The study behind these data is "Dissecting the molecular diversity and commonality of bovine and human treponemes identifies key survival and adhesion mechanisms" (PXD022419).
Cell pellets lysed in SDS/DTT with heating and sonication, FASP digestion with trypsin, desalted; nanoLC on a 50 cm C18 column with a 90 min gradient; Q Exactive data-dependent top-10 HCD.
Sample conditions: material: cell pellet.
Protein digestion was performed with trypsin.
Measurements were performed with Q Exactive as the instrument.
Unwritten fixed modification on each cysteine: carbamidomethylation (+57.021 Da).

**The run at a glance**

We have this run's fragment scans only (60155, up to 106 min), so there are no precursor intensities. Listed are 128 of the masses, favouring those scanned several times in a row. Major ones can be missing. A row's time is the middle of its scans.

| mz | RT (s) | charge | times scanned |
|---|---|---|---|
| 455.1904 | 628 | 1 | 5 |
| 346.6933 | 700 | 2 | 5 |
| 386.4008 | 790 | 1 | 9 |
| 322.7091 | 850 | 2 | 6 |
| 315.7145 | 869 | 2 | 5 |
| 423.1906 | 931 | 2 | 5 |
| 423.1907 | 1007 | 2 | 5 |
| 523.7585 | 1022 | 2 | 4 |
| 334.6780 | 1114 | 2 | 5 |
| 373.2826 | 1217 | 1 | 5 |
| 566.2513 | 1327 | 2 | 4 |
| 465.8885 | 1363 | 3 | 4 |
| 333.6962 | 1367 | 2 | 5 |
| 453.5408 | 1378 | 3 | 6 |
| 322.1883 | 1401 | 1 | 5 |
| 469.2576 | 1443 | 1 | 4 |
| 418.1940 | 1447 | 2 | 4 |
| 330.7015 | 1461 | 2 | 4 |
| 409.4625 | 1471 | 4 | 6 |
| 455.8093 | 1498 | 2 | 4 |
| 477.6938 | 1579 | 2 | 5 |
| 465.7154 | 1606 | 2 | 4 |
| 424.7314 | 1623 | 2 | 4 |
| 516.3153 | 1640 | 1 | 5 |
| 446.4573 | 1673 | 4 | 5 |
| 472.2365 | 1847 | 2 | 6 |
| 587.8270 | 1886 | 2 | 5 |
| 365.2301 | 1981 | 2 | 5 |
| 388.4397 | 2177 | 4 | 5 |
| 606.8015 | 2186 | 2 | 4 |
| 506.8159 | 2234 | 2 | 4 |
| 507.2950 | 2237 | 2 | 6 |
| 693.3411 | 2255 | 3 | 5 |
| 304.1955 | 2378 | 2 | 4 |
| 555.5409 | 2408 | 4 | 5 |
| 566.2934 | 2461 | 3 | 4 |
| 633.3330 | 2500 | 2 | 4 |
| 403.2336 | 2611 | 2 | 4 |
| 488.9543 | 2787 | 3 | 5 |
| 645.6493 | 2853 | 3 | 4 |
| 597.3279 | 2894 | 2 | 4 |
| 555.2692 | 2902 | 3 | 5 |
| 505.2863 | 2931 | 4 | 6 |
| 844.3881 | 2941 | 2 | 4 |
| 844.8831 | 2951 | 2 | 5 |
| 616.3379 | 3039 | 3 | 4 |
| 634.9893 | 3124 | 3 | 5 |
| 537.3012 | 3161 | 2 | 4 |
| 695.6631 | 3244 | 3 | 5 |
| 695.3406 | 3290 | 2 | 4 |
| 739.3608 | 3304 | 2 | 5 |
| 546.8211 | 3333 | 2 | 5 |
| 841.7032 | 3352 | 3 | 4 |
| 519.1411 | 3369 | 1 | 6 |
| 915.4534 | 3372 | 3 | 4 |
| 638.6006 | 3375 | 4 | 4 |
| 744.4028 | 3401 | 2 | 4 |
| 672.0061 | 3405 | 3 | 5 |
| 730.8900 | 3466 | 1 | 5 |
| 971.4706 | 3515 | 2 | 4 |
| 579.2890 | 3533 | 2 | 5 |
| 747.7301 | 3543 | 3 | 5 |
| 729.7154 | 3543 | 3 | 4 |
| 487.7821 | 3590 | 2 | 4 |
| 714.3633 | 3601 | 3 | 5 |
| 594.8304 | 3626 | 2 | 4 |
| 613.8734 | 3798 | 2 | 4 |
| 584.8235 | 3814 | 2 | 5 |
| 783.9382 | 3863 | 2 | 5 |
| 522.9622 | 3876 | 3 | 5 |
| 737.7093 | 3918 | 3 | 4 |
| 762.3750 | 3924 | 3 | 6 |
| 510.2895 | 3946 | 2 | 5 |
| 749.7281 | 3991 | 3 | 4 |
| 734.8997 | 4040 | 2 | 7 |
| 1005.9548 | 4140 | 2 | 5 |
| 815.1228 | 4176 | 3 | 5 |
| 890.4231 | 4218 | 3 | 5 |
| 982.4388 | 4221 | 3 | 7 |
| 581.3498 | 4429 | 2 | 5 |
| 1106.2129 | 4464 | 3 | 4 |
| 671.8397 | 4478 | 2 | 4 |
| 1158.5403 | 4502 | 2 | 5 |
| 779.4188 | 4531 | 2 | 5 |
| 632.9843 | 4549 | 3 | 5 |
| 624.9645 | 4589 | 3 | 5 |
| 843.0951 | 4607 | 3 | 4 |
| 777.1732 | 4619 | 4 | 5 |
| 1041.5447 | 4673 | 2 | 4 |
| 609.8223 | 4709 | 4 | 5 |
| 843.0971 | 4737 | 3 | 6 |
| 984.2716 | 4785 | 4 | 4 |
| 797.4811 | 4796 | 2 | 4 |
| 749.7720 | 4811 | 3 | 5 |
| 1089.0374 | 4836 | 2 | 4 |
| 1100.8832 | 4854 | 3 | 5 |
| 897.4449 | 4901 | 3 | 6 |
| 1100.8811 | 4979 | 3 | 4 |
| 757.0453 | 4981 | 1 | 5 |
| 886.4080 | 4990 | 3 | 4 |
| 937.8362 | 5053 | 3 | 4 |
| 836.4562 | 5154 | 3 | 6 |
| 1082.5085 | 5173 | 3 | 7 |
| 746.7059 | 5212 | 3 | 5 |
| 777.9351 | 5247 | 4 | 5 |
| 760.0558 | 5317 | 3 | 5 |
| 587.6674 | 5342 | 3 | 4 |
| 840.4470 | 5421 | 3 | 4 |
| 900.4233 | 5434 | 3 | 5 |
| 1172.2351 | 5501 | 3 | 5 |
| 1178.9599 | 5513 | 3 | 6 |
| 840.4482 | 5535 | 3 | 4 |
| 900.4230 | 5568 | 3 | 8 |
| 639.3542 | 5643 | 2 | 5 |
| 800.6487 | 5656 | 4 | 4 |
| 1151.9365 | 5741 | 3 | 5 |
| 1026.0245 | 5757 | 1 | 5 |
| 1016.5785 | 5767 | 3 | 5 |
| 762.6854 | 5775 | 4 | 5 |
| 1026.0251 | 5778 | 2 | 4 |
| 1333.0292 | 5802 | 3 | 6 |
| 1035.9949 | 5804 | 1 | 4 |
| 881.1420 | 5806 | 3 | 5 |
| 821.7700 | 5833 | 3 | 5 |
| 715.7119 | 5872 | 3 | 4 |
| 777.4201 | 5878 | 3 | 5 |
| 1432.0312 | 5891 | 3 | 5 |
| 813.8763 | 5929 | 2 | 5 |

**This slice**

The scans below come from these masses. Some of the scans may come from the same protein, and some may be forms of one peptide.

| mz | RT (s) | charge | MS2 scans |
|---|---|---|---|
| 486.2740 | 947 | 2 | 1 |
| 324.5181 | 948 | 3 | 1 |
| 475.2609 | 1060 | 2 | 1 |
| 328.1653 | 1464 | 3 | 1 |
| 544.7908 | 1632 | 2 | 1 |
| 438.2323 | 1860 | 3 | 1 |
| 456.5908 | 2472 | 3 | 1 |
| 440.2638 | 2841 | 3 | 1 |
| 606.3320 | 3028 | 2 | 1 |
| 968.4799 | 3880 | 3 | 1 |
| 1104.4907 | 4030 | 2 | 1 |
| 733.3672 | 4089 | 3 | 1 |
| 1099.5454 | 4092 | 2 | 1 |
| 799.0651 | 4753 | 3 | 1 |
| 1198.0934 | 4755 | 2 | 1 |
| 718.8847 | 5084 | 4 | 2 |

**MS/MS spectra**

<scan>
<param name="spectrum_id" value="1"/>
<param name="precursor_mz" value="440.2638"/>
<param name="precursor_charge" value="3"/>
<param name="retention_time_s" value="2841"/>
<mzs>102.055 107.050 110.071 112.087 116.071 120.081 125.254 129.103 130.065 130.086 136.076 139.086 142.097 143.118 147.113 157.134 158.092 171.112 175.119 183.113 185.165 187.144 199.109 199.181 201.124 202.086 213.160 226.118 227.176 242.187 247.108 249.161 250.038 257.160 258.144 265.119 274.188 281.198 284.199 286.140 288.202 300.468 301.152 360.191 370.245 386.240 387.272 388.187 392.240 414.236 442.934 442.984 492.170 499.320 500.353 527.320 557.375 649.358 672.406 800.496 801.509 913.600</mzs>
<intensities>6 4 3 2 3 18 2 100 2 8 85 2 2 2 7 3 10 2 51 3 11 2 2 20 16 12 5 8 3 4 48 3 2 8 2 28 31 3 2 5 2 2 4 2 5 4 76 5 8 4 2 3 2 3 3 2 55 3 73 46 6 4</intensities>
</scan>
Best hit: EYLIKDGILVR
ID confidence: confident
Protein: TldD/PmbA family protein (FUT82_12645, A0A0B7GX77, Treponema phagedenis)
Interpreted peaks: 175.119 [y1] | 274.188 [y2] | 387.272 [y3] | 500.353 [y4] | 557.375 [y5] | 672.406 [y6] | 800.496 [y7] | 913.600 [y8] | 158.092 [y1-NH3] | 257.160 [y2-NH3] | 370.245 [y3-NH3] | 392.240 [y7-NH3^2+] | 388.187 [b3-H2O] | 102.055 [a1] | 265.119 [a2] | 143.118 [internal GI-CO] | 171.112 [internal GI] | 185.165 [internal LV-CO] | 199.181 [internal LI-CO] | 213.160 [internal LV] | 227.176 [internal LI] | 242.187 [internal IK] | 284.199 [internal GIL] | 286.140 [internal DGI] | 301.152 [internal KDG] | 414.236 [internal IKDG] | 112.087 [imm R-NH3] | 136.076 [imm Y]

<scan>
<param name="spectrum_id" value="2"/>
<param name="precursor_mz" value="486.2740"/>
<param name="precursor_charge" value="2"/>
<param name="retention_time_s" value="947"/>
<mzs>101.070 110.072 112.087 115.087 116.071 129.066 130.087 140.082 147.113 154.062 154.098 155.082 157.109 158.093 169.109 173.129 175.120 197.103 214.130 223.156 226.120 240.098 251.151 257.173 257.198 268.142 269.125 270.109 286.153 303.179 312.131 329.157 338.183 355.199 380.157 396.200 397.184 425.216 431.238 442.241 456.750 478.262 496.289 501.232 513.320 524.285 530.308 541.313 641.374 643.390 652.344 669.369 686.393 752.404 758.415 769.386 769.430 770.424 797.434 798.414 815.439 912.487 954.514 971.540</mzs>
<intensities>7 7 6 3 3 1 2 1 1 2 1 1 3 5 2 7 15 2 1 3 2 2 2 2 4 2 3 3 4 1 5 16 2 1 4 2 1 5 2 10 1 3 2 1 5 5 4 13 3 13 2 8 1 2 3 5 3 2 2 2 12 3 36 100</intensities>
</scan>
Best hit: RGDIVQQR
ID confidence: confident
Protein: TldD/PmbA family protein (FUT82_12645, A0A0B7GX77, Treponema phagedenis)
Interpreted peaks: 175.120 [y1] | 303.179 [y2] | 431.238 [y3] | 530.308 [y4] | 643.390 [y5] | 758.415 [y6] | 815.439 [y7] | 214.130 [b2] | 329.157 [b3] | 442.241 [b4] | 541.313 [b5] | 669.369 [b6] | 797.434 [b7] | 157.109 [y1-H2O] | 158.093 [y1-NH3] | 286.153 [y2-NH3] | 798.414 [y7-NH3] | 197.103 [b2-NH3] | 312.131 [b3-NH3] | 425.216 [b4-NH3] | 524.285 [b5-NH3] | 652.344 [b6-NH3] | 641.374 [a6] | 769.430 [a7] | 971.540 [prec] | 101.070 [imm Q] | 112.087 [imm R-NH3]

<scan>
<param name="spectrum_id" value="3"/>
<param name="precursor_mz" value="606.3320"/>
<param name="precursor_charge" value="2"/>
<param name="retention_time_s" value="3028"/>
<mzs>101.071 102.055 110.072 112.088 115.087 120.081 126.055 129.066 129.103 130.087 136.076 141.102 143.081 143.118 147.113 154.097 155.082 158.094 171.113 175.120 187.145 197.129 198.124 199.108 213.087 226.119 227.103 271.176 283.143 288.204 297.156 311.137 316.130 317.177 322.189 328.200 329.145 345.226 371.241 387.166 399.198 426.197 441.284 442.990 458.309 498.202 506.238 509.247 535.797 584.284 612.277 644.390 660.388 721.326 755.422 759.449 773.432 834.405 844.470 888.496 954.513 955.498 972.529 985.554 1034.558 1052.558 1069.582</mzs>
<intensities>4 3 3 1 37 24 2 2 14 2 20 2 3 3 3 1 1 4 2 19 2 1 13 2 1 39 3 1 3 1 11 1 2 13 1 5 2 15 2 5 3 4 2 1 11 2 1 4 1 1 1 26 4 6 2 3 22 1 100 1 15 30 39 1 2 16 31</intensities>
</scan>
Best hit: AAPQAEWIGLR
ID confidence: confident
Protein: TldD/PmbA family protein (FUT82_12645, A0A0B7GX77, Treponema phagedenis)
Interpreted peaks: 175.120 [y1] | 288.204 [y2] | 345.226 [y3] | 458.309 [y4] | 644.390 [y5] | 773.432 [y6] | 844.470 [y7] | 972.529 [y8] | 1069.582 [y9] | 143.081 [b2] | 158.094 [y1-NH3] | 271.176 [y2-NH3] | 328.200 [y3-NH3] | 441.284 [y4-NH3] | 755.422 [y6-H2O] | 954.513 [y8-H2O] | 955.498 [y8-NH3] | 1052.558 [y9-NH3] | 115.087 [a2] | 143.118 [internal IG-CO] | 171.113 [internal IG] | 198.124 [internal PQ-CO] | 226.119 [internal PQ] | 297.156 [internal APQ] | 311.137 [internal QAE-H2O] | 316.130 [internal EW] | 329.145 [internal QAE] | 387.166 [internal AEW] | 426.197 [internal PQAE] | 612.277 [internal PQAEW] | 101.071 [imm Q] | 102.055 [imm E] | 112.088 [imm R-NH3]

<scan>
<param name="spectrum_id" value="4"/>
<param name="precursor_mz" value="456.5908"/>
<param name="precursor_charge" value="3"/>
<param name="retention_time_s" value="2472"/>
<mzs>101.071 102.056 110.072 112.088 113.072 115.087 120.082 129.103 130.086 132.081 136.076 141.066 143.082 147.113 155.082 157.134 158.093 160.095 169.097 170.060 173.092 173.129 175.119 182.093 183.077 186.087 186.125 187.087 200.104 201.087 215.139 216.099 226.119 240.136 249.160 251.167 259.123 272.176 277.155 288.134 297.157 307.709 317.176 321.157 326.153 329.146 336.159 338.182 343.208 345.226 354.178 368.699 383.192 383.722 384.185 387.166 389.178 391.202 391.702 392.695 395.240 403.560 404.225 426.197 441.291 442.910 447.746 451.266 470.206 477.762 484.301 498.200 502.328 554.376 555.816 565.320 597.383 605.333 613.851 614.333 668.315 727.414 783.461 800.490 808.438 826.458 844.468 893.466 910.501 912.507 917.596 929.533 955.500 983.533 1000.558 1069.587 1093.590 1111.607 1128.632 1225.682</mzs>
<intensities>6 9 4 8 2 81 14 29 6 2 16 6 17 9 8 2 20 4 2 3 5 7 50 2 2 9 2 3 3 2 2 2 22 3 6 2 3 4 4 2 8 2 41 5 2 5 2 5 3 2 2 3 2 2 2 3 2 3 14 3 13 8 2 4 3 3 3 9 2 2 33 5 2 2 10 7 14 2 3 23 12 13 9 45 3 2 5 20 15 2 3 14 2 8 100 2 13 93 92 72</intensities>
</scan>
Against scan 3, this peptide measures about 156.10 Da heavier. Recurring here: that scan's b2 and y1. Moved by the same mass: that scan's y5 to 800.490 (y6 here), y6 to 929.533 (y7 here), y8 to 1128.632 (y9 here), y9 to 1225.682 (y10 here).
Best hit: AAPQAEWIGLRR
ID confidence: confident
Protein: TldD/PmbA family protein (FUT82_12645, A0A0B7GX77, Treponema phagedenis)
Interpreted peaks: 175.119 [y1] | 251.167 [y4^2+] | 307.709 [y5^2+] | 800.490 [y6] | 929.533 [y7] | 1128.632 [y9] | 1225.682 [y10] | 143.082 [b2] | 240.136 [b3] | 158.093 [y1-NH3] | 484.301 [y4-NH3] | 597.383 [y5-NH3] | 783.461 [y6-NH3] | 912.507 [y7-NH3] | 1111.607 [y9-NH3] | 555.816 [y9-H2O^2+] | 115.087 [a2] | 169.097 [internal AP] | 173.092 [internal AE-CO] | 183.077 [internal AE-H2O] | 200.104 [internal QA] | 201.087 [internal AE] | 226.119 [internal PQ] | 297.157 [internal APQ] | 329.146 [internal QAE] | 387.166 [internal AEW] | 426.197 [internal PQAE] | 101.071 [imm Q] | 102.056 [imm E] | 112.088 [imm R-NH3]

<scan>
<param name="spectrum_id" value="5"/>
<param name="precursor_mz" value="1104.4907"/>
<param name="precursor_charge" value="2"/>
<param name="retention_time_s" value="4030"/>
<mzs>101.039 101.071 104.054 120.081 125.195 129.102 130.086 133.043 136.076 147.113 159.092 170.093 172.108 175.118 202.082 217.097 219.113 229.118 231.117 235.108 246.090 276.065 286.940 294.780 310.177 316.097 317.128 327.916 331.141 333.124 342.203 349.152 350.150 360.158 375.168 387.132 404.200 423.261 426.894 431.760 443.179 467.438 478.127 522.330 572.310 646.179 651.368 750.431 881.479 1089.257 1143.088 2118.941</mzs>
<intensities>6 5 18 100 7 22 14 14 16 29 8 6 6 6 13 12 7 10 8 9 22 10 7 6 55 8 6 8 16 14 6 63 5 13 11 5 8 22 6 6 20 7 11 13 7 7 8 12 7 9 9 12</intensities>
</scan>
Best hit: FSNMACDSDEGIMVEVLYK
ID confidence: confident
Protein: TldD/PmbA family protein (FUT82_12645, A0A0B7GX77, Treponema phagedenis)
Interpreted peaks: 147.113 [y1] | 310.177 [y2] | 423.261 [y3] | 522.330 [y4] | 651.368 [y5] | 750.431 [y6] | 881.479 [y7] | 235.108 [b2] | 349.152 [b3] | 129.102 [y1-H2O] | 130.086 [y1-NH3] | 217.097 [b2-H2O] | 331.141 [b3-H2O] | 202.082 [internal SN] | 229.118 [internal VE] | 231.117 [internal MV] | 246.090 [internal NM] | 276.065 [internal CD] | 317.128 [internal NMA] | 333.124 [internal SNM] | 342.203 [internal EVL] | 360.158 [internal MVE] | 478.127 [internal CDSD] | 104.054 [imm M] | 120.081 [imm F] | 133.043 [imm C(cam)] | 136.076 [imm Y]

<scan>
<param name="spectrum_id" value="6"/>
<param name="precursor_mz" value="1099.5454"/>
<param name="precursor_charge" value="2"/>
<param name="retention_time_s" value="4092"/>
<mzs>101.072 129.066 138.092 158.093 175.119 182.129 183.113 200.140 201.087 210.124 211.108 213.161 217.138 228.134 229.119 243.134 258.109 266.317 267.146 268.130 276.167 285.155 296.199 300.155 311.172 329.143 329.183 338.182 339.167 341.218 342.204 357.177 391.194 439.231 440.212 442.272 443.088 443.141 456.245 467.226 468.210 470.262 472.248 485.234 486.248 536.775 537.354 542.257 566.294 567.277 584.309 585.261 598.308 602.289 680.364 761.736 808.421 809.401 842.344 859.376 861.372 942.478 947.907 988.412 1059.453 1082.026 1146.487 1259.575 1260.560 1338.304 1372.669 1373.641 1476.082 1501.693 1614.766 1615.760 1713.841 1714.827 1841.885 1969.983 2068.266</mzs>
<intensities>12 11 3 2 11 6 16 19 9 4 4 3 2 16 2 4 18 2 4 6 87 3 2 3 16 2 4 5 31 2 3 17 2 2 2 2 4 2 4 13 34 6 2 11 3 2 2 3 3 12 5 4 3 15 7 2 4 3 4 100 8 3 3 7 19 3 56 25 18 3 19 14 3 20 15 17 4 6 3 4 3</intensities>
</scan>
Best hit: QVGAEVIELLSAEPCPNDTR
ID confidence: confident
Protein: TldD/PmbA family protein (FUT82_12645, A0A0B7GX77, Treponema phagedenis)
Interpreted peaks: 175.119 [y1] | 276.167 [y2] | 391.194 [y3] | 602.289 [y5] | 859.376 [y7] | 988.412 [y8] | 1059.453 [y9] | 1146.487 [y10] | 1259.575 [y11] | 1372.669 [y12] | 1501.693 [y13] | 1614.766 [y14] | 1713.841 [y15] | 228.134 [b2] | 285.155 [b3] | 485.234 [b5] | 584.309 [b6] | 158.093 [y1-NH3] | 585.261 [y5-NH3] | 842.344 [y7-NH3] | 210.124 [b2-H2O] | 211.108 [b2-NH3] | 267.146 [b3-H2O] | 268.130 [b3-NH3] | 338.182 [b4-H2O] | 339.167 [b4-NH3] | 467.226 [b5-H2O] | 468.210 [b5-NH3] | 566.294 [b6-H2O] | 567.277 [b6-NH3] | 680.364 [b7-NH3] | 808.421 [b8-H2O] | 809.401 [b8-NH3] | 101.072 [a1] | 200.140 [a2] | 129.066 [internal GA] | 201.087 [internal AE] | 213.161 [internal VI] | 229.119 [internal EV] | 243.134 [internal IE] | 258.109 [internal GAE] | 300.155 [internal AEV] | 342.204 [internal EVI] | 357.177 [internal VGAE] | 1615.760 [y14 M+1]

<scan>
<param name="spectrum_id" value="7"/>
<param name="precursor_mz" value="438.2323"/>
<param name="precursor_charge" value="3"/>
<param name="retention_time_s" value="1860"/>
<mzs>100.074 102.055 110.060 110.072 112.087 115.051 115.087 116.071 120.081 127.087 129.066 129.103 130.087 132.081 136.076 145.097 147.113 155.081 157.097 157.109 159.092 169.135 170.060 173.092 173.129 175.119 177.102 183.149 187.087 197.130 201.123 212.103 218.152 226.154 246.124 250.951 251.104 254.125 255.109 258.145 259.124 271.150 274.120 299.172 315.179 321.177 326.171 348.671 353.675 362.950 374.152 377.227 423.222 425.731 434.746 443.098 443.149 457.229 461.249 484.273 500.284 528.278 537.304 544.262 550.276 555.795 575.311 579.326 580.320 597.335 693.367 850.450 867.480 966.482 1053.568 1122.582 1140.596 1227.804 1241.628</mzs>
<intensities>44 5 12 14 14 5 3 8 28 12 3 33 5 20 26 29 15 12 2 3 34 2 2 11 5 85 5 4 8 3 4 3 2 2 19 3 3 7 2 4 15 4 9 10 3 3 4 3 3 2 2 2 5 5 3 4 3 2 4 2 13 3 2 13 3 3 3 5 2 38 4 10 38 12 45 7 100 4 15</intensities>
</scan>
Best hit: ATSWNRPPIDR
ID confidence: confident
Protein: TldD/PmbA family protein (FUT82_12645, A0A0B7GX77, Treponema phagedenis)
Interpreted peaks: 175.119 [y1] | 500.284 [y4] | 597.335 [y5] | 299.172 [y5^2+] | 377.227 [y6^2+] | 867.480 [y7] | 1053.568 [y8] | 1140.596 [y9] | 1241.628 [y10] | 173.092 [b2] | 157.109 [y1-H2O] | 579.326 [y5-H2O] | 850.450 [y7-NH3] | 425.731 [y7-NH3^2+] | 1122.582 [y9-H2O] | 155.081 [b2-H2O] | 145.097 [a2] | 246.124 [internal SW-CO] | 271.150 [internal NR] | 274.120 [internal SW] | 326.171 [internal PID] | 423.222 [internal PPID] | 457.229 [internal WNR] | 544.262 [internal SWNR] | 112.087 [imm R-NH3] | 159.092 [imm W]

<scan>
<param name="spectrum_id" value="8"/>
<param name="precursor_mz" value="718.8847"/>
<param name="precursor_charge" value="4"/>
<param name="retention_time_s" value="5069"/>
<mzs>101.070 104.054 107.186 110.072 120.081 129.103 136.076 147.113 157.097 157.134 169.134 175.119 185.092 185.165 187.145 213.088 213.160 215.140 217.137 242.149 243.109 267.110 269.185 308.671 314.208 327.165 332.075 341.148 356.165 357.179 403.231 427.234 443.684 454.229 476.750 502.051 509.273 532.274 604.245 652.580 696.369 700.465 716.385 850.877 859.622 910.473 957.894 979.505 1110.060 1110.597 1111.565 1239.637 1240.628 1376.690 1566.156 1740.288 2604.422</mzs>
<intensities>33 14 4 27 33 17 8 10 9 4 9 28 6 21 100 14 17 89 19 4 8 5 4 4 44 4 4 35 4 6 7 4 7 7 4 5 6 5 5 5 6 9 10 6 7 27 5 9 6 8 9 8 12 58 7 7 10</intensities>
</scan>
Best hit: TLVLMPDQLMLQIHESIGHALEIDR
ID confidence: fairly confident
Protein: TldD/PmbA family protein (FUT82_12645, A0A0B7GX77, Treponema phagedenis)
Interpreted peaks: 175.119 [y1] | 403.231 [y3] | 532.274 [y4] | 716.385 [y6] | 427.234 [y7^2+] | 910.473 [y8] | 1110.597 [y10] | 1239.637 [y11] | 1376.690 [y12] | 215.140 [b2] | 314.208 [b3] | 979.505 [y17-NH3^2+] | 187.145 [a2] | 185.092 [internal PD-CO] | 185.165 [internal LV-CO] | 213.088 [internal PD] | 213.160 [internal LV] | 242.149 [internal QL] | 267.110 [internal HE] | 341.148 [internal PDQ] | 357.179 [internal DQL] | 454.229 [internal PDQL] | 101.070 [imm Q] | 104.054 [imm M] | 110.072 [imm H]

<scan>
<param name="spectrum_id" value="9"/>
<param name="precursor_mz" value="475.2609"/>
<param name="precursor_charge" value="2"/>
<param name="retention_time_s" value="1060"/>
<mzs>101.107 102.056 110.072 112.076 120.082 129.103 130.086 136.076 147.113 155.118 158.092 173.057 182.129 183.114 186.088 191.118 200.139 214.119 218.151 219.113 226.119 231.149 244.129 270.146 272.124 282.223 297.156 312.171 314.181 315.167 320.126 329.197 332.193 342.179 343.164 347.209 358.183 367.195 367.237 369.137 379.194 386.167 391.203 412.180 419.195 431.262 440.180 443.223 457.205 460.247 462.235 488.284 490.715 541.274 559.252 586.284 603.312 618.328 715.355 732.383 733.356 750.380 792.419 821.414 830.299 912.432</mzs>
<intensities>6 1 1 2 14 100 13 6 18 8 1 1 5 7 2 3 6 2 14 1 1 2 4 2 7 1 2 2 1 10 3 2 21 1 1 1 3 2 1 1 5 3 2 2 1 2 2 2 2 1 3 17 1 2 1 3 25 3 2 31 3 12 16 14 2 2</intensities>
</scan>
Best hit: KAFNEVNK
ID confidence: confident
Protein: ABC-type uncharacterized transport system involved in gliding motility auxiliary subunit (HNP76_001453, A0A7W8LM73, Treponema ruminis)
Interpreted peaks: 147.113 [y1] | 603.312 [y5] | 750.380 [y6] | 821.414 [y7] | 200.139 [b2] | 347.209 [b3] | 129.103 [y1-H2O] | 130.086 [y1-NH3] | 244.129 [y2-NH3] | 586.284 [y5-NH3] | 733.356 [y6-NH3] | 182.129 [b2-H2O] | 183.114 [b2-NH3] | 329.197 [b3-H2O] | 101.107 [a1] | 343.164 [internal NEV] | 457.205 [internal NEVN] | 102.056 [imm E] | 120.082 [imm F]

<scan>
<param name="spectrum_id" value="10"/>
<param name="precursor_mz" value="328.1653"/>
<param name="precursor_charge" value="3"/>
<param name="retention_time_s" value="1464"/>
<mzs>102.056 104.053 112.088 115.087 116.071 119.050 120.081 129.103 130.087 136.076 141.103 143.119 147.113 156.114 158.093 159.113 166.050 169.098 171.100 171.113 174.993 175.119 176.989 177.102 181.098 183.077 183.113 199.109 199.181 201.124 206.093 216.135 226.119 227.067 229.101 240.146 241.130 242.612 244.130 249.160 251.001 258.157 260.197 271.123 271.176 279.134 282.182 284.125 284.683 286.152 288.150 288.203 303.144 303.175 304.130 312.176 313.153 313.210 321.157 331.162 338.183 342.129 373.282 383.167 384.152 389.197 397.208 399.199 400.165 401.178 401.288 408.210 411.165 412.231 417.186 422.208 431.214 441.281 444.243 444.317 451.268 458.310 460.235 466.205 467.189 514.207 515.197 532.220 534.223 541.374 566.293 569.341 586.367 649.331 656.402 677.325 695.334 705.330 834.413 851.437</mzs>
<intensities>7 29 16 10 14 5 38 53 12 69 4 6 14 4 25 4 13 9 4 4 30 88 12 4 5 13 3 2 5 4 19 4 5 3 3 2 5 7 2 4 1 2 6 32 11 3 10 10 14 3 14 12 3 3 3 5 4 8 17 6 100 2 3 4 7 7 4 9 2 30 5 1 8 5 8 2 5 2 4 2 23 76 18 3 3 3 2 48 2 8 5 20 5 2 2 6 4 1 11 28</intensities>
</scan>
Best hit: MREDLYR
ID confidence: confident
Protein: TldD/PmbA family protein (FUT82_12645, A0A0B7GX77, Treponema phagedenis)
Interpreted peaks: 175.119 [y1] | 338.183 [y2] | 451.268 [y3] | 566.293 [y4] | 695.334 [y5] | 851.437 [y6] | 288.150 [b2] | 532.220 [b4] | 158.093 [y1-NH3] | 321.157 [y2-NH3] | 677.325 [y5-H2O] | 834.413 [y6-NH3] | 271.123 [b2-NH3] | 400.165 [b3-NH3] | 514.207 [b4-H2O] | 515.197 [b4-NH3] | 389.197 [a3] | 258.157 [internal RE-CO] | 286.152 [internal RE] | 383.167 [internal RED-H2O] | 401.178 [internal RED] | 102.056 [imm E] | 104.053 [imm M] | 112.088 [imm R-NH3] | 136.076 [imm Y]
Likely also present: ISKDPALIK, 3+, precursor 328.88. Ions: 147.113 [y1] | 201.124 [b2] | 260.197 [y2] | 373.282 [y3] | 444.243 [b4] | 444.317 [y4] | 541.374 [y5] | 656.402 [y6]

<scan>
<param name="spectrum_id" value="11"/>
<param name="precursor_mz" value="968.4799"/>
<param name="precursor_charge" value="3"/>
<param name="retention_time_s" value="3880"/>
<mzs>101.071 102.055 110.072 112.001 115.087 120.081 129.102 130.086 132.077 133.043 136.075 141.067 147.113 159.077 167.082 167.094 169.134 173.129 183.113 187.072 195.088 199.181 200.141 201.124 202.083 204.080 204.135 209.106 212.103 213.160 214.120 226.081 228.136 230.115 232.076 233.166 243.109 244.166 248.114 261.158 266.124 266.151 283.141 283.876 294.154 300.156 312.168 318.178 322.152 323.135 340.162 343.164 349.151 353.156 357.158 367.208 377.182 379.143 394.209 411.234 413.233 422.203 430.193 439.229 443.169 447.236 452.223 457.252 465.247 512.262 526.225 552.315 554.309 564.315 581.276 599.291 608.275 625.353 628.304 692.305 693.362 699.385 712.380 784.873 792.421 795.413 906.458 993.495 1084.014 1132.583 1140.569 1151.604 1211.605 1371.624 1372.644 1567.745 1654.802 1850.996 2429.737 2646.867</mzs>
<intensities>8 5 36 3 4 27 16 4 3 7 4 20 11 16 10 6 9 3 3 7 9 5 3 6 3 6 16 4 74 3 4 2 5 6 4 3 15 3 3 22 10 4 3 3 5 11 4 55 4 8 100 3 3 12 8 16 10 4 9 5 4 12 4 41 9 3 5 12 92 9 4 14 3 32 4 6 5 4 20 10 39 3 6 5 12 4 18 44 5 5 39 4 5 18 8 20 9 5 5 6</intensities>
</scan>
Best hit: GEPNQVIFVGHASPVCAFSNVEVFGGGK
ID confidence: confident
Protein: TldD/PmbA family protein (FUT82_12645, A0A0B7GX77, Treponema phagedenis)
Interpreted peaks: 147.113 [y1] | 204.135 [y2] | 261.158 [y3] | 318.178 [y4] | 465.247 [y5] | 564.315 [y6] | 693.362 [y7] | 792.421 [y8] | 906.458 [y9] | 993.495 [y10] | 1140.569 [y11] | 1211.605 [y12] | 1371.624 [y13] | 1567.745 [y15] | 1654.802 [y16] | 187.072 [b2] | 526.225 [b5] | 129.102 [y1-H2O] | 130.086 [y1-NH3] | 608.275 [b6-NH3] | 159.077 [a2] | 167.094 [internal GH-CO] | 195.088 [internal GH] | 200.141 [internal QV-CO] | 202.083 [internal SN] | 204.080 [internal CA-CO] | 209.106 [internal HA] | 212.103 [internal PN] | 213.160 [internal VI] | 214.120 [internal NV] | 228.136 [internal QV] | 232.076 [internal CA] | 243.109 [internal NQ] | 266.124 [internal GHA] | 294.154 [internal VGH] | 340.162 [internal PNQ] | 343.164 [internal NVE] | 349.151 [internal FSN] | 353.156 [internal GHAS] | 357.158 [internal PVC] | 379.143 [internal CAF] | 430.193 [internal SNVE] | 439.229 [internal PNQV] | 552.315 [internal PNQVI] | 699.385 [internal PNQVIF] | 101.071 [imm Q] | 102.055 [imm E] | 110.072 [imm H] | 120.081 [imm F] | 133.043 [imm C(cam)]

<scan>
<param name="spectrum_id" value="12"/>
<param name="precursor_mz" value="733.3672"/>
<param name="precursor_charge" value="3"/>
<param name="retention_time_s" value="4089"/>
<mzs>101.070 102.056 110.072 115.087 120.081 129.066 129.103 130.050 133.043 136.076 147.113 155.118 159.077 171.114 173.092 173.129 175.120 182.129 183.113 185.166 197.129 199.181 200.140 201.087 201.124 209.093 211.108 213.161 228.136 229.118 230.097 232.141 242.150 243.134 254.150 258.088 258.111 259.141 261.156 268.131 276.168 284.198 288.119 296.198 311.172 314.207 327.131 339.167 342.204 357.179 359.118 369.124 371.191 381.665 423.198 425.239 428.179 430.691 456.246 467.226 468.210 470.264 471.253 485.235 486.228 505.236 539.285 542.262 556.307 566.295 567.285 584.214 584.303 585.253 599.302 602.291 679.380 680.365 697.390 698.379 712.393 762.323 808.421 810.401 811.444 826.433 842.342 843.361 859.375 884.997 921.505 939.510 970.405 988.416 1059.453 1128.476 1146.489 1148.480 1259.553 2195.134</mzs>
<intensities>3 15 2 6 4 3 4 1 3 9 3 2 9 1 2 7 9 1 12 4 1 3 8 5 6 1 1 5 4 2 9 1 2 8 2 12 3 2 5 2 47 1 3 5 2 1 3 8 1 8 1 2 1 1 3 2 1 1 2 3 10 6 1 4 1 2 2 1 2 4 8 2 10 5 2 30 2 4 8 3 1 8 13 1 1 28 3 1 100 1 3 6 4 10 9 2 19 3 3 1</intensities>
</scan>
The same neutral mass as scan 6, at another charge and at about the same time. Shared peaks include that scan's b6, y1, y2, y5, y7, y8, y9 and y10.
Best hit: QVGAEVIELLSAEPCPNDTR
ID confidence: confident
Protein: TldD/PmbA family protein (FUT82_12645, A0A0B7GX77, Treponema phagedenis)
Interpreted peaks: 175.120 [y1] | 276.168 [y2] | 505.236 [y4] | 602.291 [y5] | 762.323 [y6] | 381.665 [y6^2+] | 859.375 [y7] | 988.416 [y8] | 1059.453 [y9] | 1146.489 [y10] | 228.136 [b2] | 485.235 [b5] | 584.303 [b6] | 697.390 [b7] | 826.433 [b8] | 939.510 [b9] | 259.141 [y2-NH3] | 842.342 [y7-NH3] | 970.405 [y8-H2O] | 1128.476 [y10-H2O] | 211.108 [b2-NH3] | 268.131 [b3-NH3] | 339.167 [b4-NH3] | 467.226 [b5-H2O] | 468.210 [b5-NH3] | 566.295 [b6-H2O] | 567.285 [b6-NH3] | 679.380 [b7-H2O] | 680.365 [b7-NH3] | 808.421 [b8-H2O] | 921.505 [b9-H2O] | 101.070 [a1] | 200.140 [a2] | 556.307 [a6] | 129.066 [internal GA] | 159.077 [internal SA] | 173.092 [internal AE-CO] | 173.129 [internal LS-CO] | 183.113 [internal LS-H2O] | 185.166 [internal VI-CO] | 201.087 [internal AE] | 201.124 [internal LS] | 213.161 [internal VI] | 229.118 [internal EV] | 243.134 [internal IE] | 258.111 [internal GAE] | 288.119 [internal SAE] | 296.198 [internal LLS-H2O] | 314.207 [internal LLS] | 327.131 [internal PND] | 342.204 [internal EVI] | 357.179 [internal VGAE] | 428.179 [internal PNDT] | 584.214 [internal PCPND] | 102.056 [imm E] | 133.043 [imm C(cam)]

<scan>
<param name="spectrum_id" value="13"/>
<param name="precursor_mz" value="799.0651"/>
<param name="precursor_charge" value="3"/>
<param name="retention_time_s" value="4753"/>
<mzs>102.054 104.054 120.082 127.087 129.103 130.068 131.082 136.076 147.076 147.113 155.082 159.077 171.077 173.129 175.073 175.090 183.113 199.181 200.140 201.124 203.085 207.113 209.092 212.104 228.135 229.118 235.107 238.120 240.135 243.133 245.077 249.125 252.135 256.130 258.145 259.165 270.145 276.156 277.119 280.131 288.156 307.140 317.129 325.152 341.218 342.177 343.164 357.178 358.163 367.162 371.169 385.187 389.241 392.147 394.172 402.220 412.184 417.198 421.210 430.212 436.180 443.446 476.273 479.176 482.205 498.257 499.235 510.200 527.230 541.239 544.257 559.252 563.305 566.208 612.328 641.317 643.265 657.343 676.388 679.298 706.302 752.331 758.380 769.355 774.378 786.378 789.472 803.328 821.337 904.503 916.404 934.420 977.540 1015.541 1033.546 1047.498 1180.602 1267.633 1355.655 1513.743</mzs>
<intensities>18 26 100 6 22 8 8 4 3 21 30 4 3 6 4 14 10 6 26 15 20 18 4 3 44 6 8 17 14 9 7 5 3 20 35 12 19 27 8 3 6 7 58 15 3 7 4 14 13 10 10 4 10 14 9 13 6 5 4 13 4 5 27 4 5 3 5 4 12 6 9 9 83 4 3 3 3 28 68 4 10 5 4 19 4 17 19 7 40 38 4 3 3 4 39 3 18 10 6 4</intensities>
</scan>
Best hit: MANINLEPGTSSFEDIISSIEK
ID confidence: confident
Protein: TldD/PmbA family protein (FUT82_12645, A0A0B7GX77, Treponema phagedenis)
Interpreted peaks: 147.113 [y1] | 276.156 [y2] | 389.241 [y3] | 476.273 [y4] | 563.305 [y5] | 676.388 [y6] | 789.472 [y7] | 904.503 [y8] | 1033.546 [y9] | 1180.602 [y10] | 1267.633 [y11] | 203.085 [b2] | 317.129 [b3] | 430.212 [b4] | 544.257 [b5] | 657.343 [b6] | 786.378 [b7] | 129.103 [y1-H2O] | 258.145 [y2-H2O] | 130.068 [y2-NH3^2+] | 1015.541 [y9-H2O] | 527.230 [b5-NH3] | 769.355 [b7-NH3] | 175.090 [a2] | 402.220 [a4] | 127.087 [internal PG-CO] | 131.082 [internal GT-CO] | 147.076 [internal SS-CO] | 155.082 [internal PG] | 159.077 [internal GT] | 173.129 [internal IS-CO] | 175.073 [internal SS] | 183.113 [internal IS-H2O] | 200.140 [internal NI-CO] | 201.124 [internal IS] | 207.113 [internal SF-CO] | 228.135 [internal NI] | 229.118 [internal DI] | 235.107 [internal SF] | 238.120 [internal PGT-H2O] | 243.133 [internal LE] | 245.077 [internal ED] | 249.125 [internal FE-CO] | 256.130 [internal PGT] | 270.145 [internal ISS-H2O] | 277.119 [internal FE] | 288.156 [internal ISS] | 341.218 [internal INL] | 342.177 [internal NIN] | 343.164 [internal PGTS] | 357.178 [internal NLE] | 358.163 [internal EDI] | 392.147 [internal FED] | 417.198 [internal SSIE] | 479.176 [internal SFED] | 102.054 [imm E] | 104.054 [imm M] | 120.082 [imm F]

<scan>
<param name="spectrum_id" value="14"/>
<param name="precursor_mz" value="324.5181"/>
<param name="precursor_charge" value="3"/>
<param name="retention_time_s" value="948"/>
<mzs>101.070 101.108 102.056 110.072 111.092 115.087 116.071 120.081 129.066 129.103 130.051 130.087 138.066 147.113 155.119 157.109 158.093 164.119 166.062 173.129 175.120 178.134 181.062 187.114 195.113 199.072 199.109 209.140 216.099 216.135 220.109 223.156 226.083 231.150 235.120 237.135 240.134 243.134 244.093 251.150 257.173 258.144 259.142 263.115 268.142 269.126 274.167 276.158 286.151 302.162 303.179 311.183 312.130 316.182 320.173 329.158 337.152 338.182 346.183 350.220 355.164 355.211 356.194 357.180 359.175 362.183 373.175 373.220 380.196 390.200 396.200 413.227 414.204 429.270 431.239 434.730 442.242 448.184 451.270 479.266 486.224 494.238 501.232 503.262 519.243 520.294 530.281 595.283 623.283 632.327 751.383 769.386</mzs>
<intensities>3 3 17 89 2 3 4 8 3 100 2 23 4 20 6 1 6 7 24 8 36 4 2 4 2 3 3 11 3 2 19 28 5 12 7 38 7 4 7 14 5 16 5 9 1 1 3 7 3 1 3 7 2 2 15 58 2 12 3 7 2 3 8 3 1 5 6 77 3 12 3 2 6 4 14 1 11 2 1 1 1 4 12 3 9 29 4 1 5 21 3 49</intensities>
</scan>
Same neutral mass as scan 2, in a different charge state and at about the same time. Shared peaks include scan 2's b3, b4, y1, y2 and y3.
Best hit: RGDIVQQR
ID confidence: fairly confident
Protein: TldD/PmbA family protein (FUT82_12645, A0A0B7GX77, Treponema phagedenis)
Interpreted peaks: 175.120 [y1] | 303.179 [y2] | 431.239 [y3] | 329.158 [b3] | 442.242 [b4] | 157.109 [y1-H2O] | 158.093 [y1-NH3] | 286.151 [y2-NH3] | 413.227 [y3-H2O] | 312.130 [b3-NH3] | 101.070 [imm Q]
Likely also present: TVHIENEK, 3+, precursor 323.84. Ions: 147.113 [y1] | 276.158 [y2] | 338.182 [b3] | 390.200 [y3] | 451.270 [b4] | 519.243 [y4] | 632.327 [y5] | 769.386 [y6]

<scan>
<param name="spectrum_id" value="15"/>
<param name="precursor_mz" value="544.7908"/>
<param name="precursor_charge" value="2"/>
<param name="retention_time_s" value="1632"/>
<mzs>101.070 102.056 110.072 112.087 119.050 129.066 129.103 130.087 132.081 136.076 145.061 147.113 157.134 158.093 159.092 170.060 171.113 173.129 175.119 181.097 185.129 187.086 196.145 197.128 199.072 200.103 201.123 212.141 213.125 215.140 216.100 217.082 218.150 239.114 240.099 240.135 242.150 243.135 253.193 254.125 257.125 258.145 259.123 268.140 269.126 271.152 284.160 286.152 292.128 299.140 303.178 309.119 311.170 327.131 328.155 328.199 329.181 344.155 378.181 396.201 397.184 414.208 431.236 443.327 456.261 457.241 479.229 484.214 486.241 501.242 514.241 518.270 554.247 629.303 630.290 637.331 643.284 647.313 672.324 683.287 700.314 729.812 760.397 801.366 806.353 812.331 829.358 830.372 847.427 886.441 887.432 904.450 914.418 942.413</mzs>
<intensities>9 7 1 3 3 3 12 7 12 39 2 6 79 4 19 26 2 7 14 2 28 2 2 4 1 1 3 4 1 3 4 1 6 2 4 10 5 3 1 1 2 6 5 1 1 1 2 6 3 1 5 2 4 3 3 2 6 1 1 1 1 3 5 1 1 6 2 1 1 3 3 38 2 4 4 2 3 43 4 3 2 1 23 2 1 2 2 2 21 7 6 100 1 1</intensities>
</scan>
Best hit: ALGSLESQQR
ID confidence: confident
Protein: TldD/PmbA family protein (FUT82_12645, A0A0B7GX77, Treponema phagedenis)
Interpreted peaks: 175.119 [y1] | 303.178 [y2] | 431.236 [y3] | 518.270 [y4] | 647.313 [y5] | 760.397 [y6] | 847.427 [y7] | 904.450 [y8] | 185.129 [b2] | 242.150 [b3] | 329.181 [b4] | 158.093 [y1-NH3] | 286.152 [y2-NH3] | 414.208 [y3-NH3] | 501.242 [y4-NH3] | 629.303 [y5-H2O] | 630.290 [y5-NH3] | 886.441 [y8-H2O] | 887.432 [y8-NH3] | 311.170 [b4-H2O] | 157.134 [a2] | 145.061 [internal GS] | 171.113 [internal LG] | 173.129 [internal SL-CO] | 199.072 [internal ES-H2O] | 201.123 [internal SL] | 215.140 [internal LE-CO] | 216.100 [internal SQ] | 217.082 [internal ES] | 240.135 [internal LGS-H2O] | 243.135 [internal LE] | 257.125 [internal QQ] | 258.145 [internal LGS] | 344.155 [internal SQQ] | 101.070 [imm Q] | 102.056 [imm E] | 112.087 [imm R-NH3]

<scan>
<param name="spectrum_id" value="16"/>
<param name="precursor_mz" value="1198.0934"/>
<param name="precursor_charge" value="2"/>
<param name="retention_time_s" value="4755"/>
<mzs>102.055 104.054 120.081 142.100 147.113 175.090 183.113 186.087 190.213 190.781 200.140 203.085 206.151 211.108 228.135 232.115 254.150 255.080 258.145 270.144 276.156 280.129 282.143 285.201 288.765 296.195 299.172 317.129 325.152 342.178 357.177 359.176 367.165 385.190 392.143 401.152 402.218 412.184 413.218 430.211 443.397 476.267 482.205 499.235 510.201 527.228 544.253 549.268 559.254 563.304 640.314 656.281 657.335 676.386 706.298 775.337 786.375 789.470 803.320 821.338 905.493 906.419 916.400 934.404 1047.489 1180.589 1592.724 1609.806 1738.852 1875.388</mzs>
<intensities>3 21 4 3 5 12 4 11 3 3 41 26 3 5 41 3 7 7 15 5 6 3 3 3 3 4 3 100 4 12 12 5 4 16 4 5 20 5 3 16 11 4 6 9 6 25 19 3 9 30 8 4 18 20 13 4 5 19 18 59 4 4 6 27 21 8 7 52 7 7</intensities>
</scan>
The same neutral mass as scan 13, in a different charge state and at about the same time. Shared peaks include that scan's b7, y1, y2, y4, y5, y6, y7 and y10.
Best hit: MANINLEPGTSSFEDIISSIEK
ID confidence: confident
Protein: TldD/PmbA family protein (FUT82_12645, A0A0B7GX77, Treponema phagedenis)
Interpreted peaks: 147.113 [y1] | 276.156 [y2] | 476.267 [y4] | 563.304 [y5] | 676.386 [y6] | 789.470 [y7] | 1180.589 [y10] | 1609.806 [y15] | 1738.852 [y16] | 203.085 [b2] | 317.129 [b3] | 430.211 [b4] | 544.253 [b5] | 657.335 [b6] | 786.375 [b7] | 258.145 [y2-H2O] | 527.228 [b5-NH3] | 640.314 [b6-NH3] | 175.090 [a2] | 402.218 [a4] | 186.087 [internal AN] | 200.140 [internal NI-CO] | 228.135 [internal NI] | 299.172 [internal ANI] | 342.178 [internal NIN] | 357.177 [internal NLE] | 392.143 [internal FED] | 102.055 [imm E] | 104.054 [imm M] | 120.081 [imm F]

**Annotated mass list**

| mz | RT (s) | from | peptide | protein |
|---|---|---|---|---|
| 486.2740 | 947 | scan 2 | RGDIVQQR | TldD/PmbA family protein (A0A0B7GX77) |
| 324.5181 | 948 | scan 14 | RGDIVQQR | TldD/PmbA family protein (A0A0B7GX77) |
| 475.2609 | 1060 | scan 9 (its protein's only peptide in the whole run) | KAFNEVNK | ABC-type uncharacterized transport system involved in gliding motility auxiliary subunit (A0A7W8LM73) (rests on one peptide) |
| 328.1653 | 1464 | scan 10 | MREDLYR | TldD/PmbA family protein (A0A0B7GX77) |
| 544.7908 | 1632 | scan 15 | ALGSLESQQR | TldD/PmbA family protein (A0A0B7GX77) |
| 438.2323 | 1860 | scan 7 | ATSWNRPPIDR | TldD/PmbA family protein (A0A0B7GX77) |
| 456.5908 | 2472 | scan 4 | AAPQAEWIGLRR | TldD/PmbA family protein (A0A0B7GX77) |
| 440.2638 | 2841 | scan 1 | EYLIKDGILVR | TldD/PmbA family protein (A0A0B7GX77) |
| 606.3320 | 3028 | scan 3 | AAPQAEWIGLR | TldD/PmbA family protein (A0A0B7GX77) |
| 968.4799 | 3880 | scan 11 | GEPNQVIFVGHASPVCAFSNVEVFGGGK | TldD/PmbA family protein (A0A0B7GX77) |
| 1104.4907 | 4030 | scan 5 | FSNMACDSDEGIMVEVLYK | TldD/PmbA family protein (A0A0B7GX77) |
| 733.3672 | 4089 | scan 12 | QVGAEVIELLSAEPCPNDTR | TldD/PmbA family protein (A0A0B7GX77) |
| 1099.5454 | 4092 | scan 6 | QVGAEVIELLSAEPCPNDTR | TldD/PmbA family protein (A0A0B7GX77) |
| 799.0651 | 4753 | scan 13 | MANINLEPGTSSFEDIISSIEK | TldD/PmbA family protein (A0A0B7GX77) |
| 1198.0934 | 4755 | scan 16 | MANINLEPGTSSFEDIISSIEK | TldD/PmbA family protein (A0A0B7GX77) |
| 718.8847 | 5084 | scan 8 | TLVLMPDQLMLQIHESIGHALEIDR | TldD/PmbA family protein (A0A0B7GX77) |

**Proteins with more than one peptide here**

- Scans 1, 2, 3, 4, 5, 6, 7, 8, 10, 11, 12, 13, 14, 15 and 16: 12 peptides of TldD/PmbA family protein (FUT82_12645, A0A0B7GX77, Treponema phagedenis). These scans cover residues 1-7, 15-26, 41-59, 182-189, 217-261, 317-337, 348-380 and 454-481 of its 481 residues.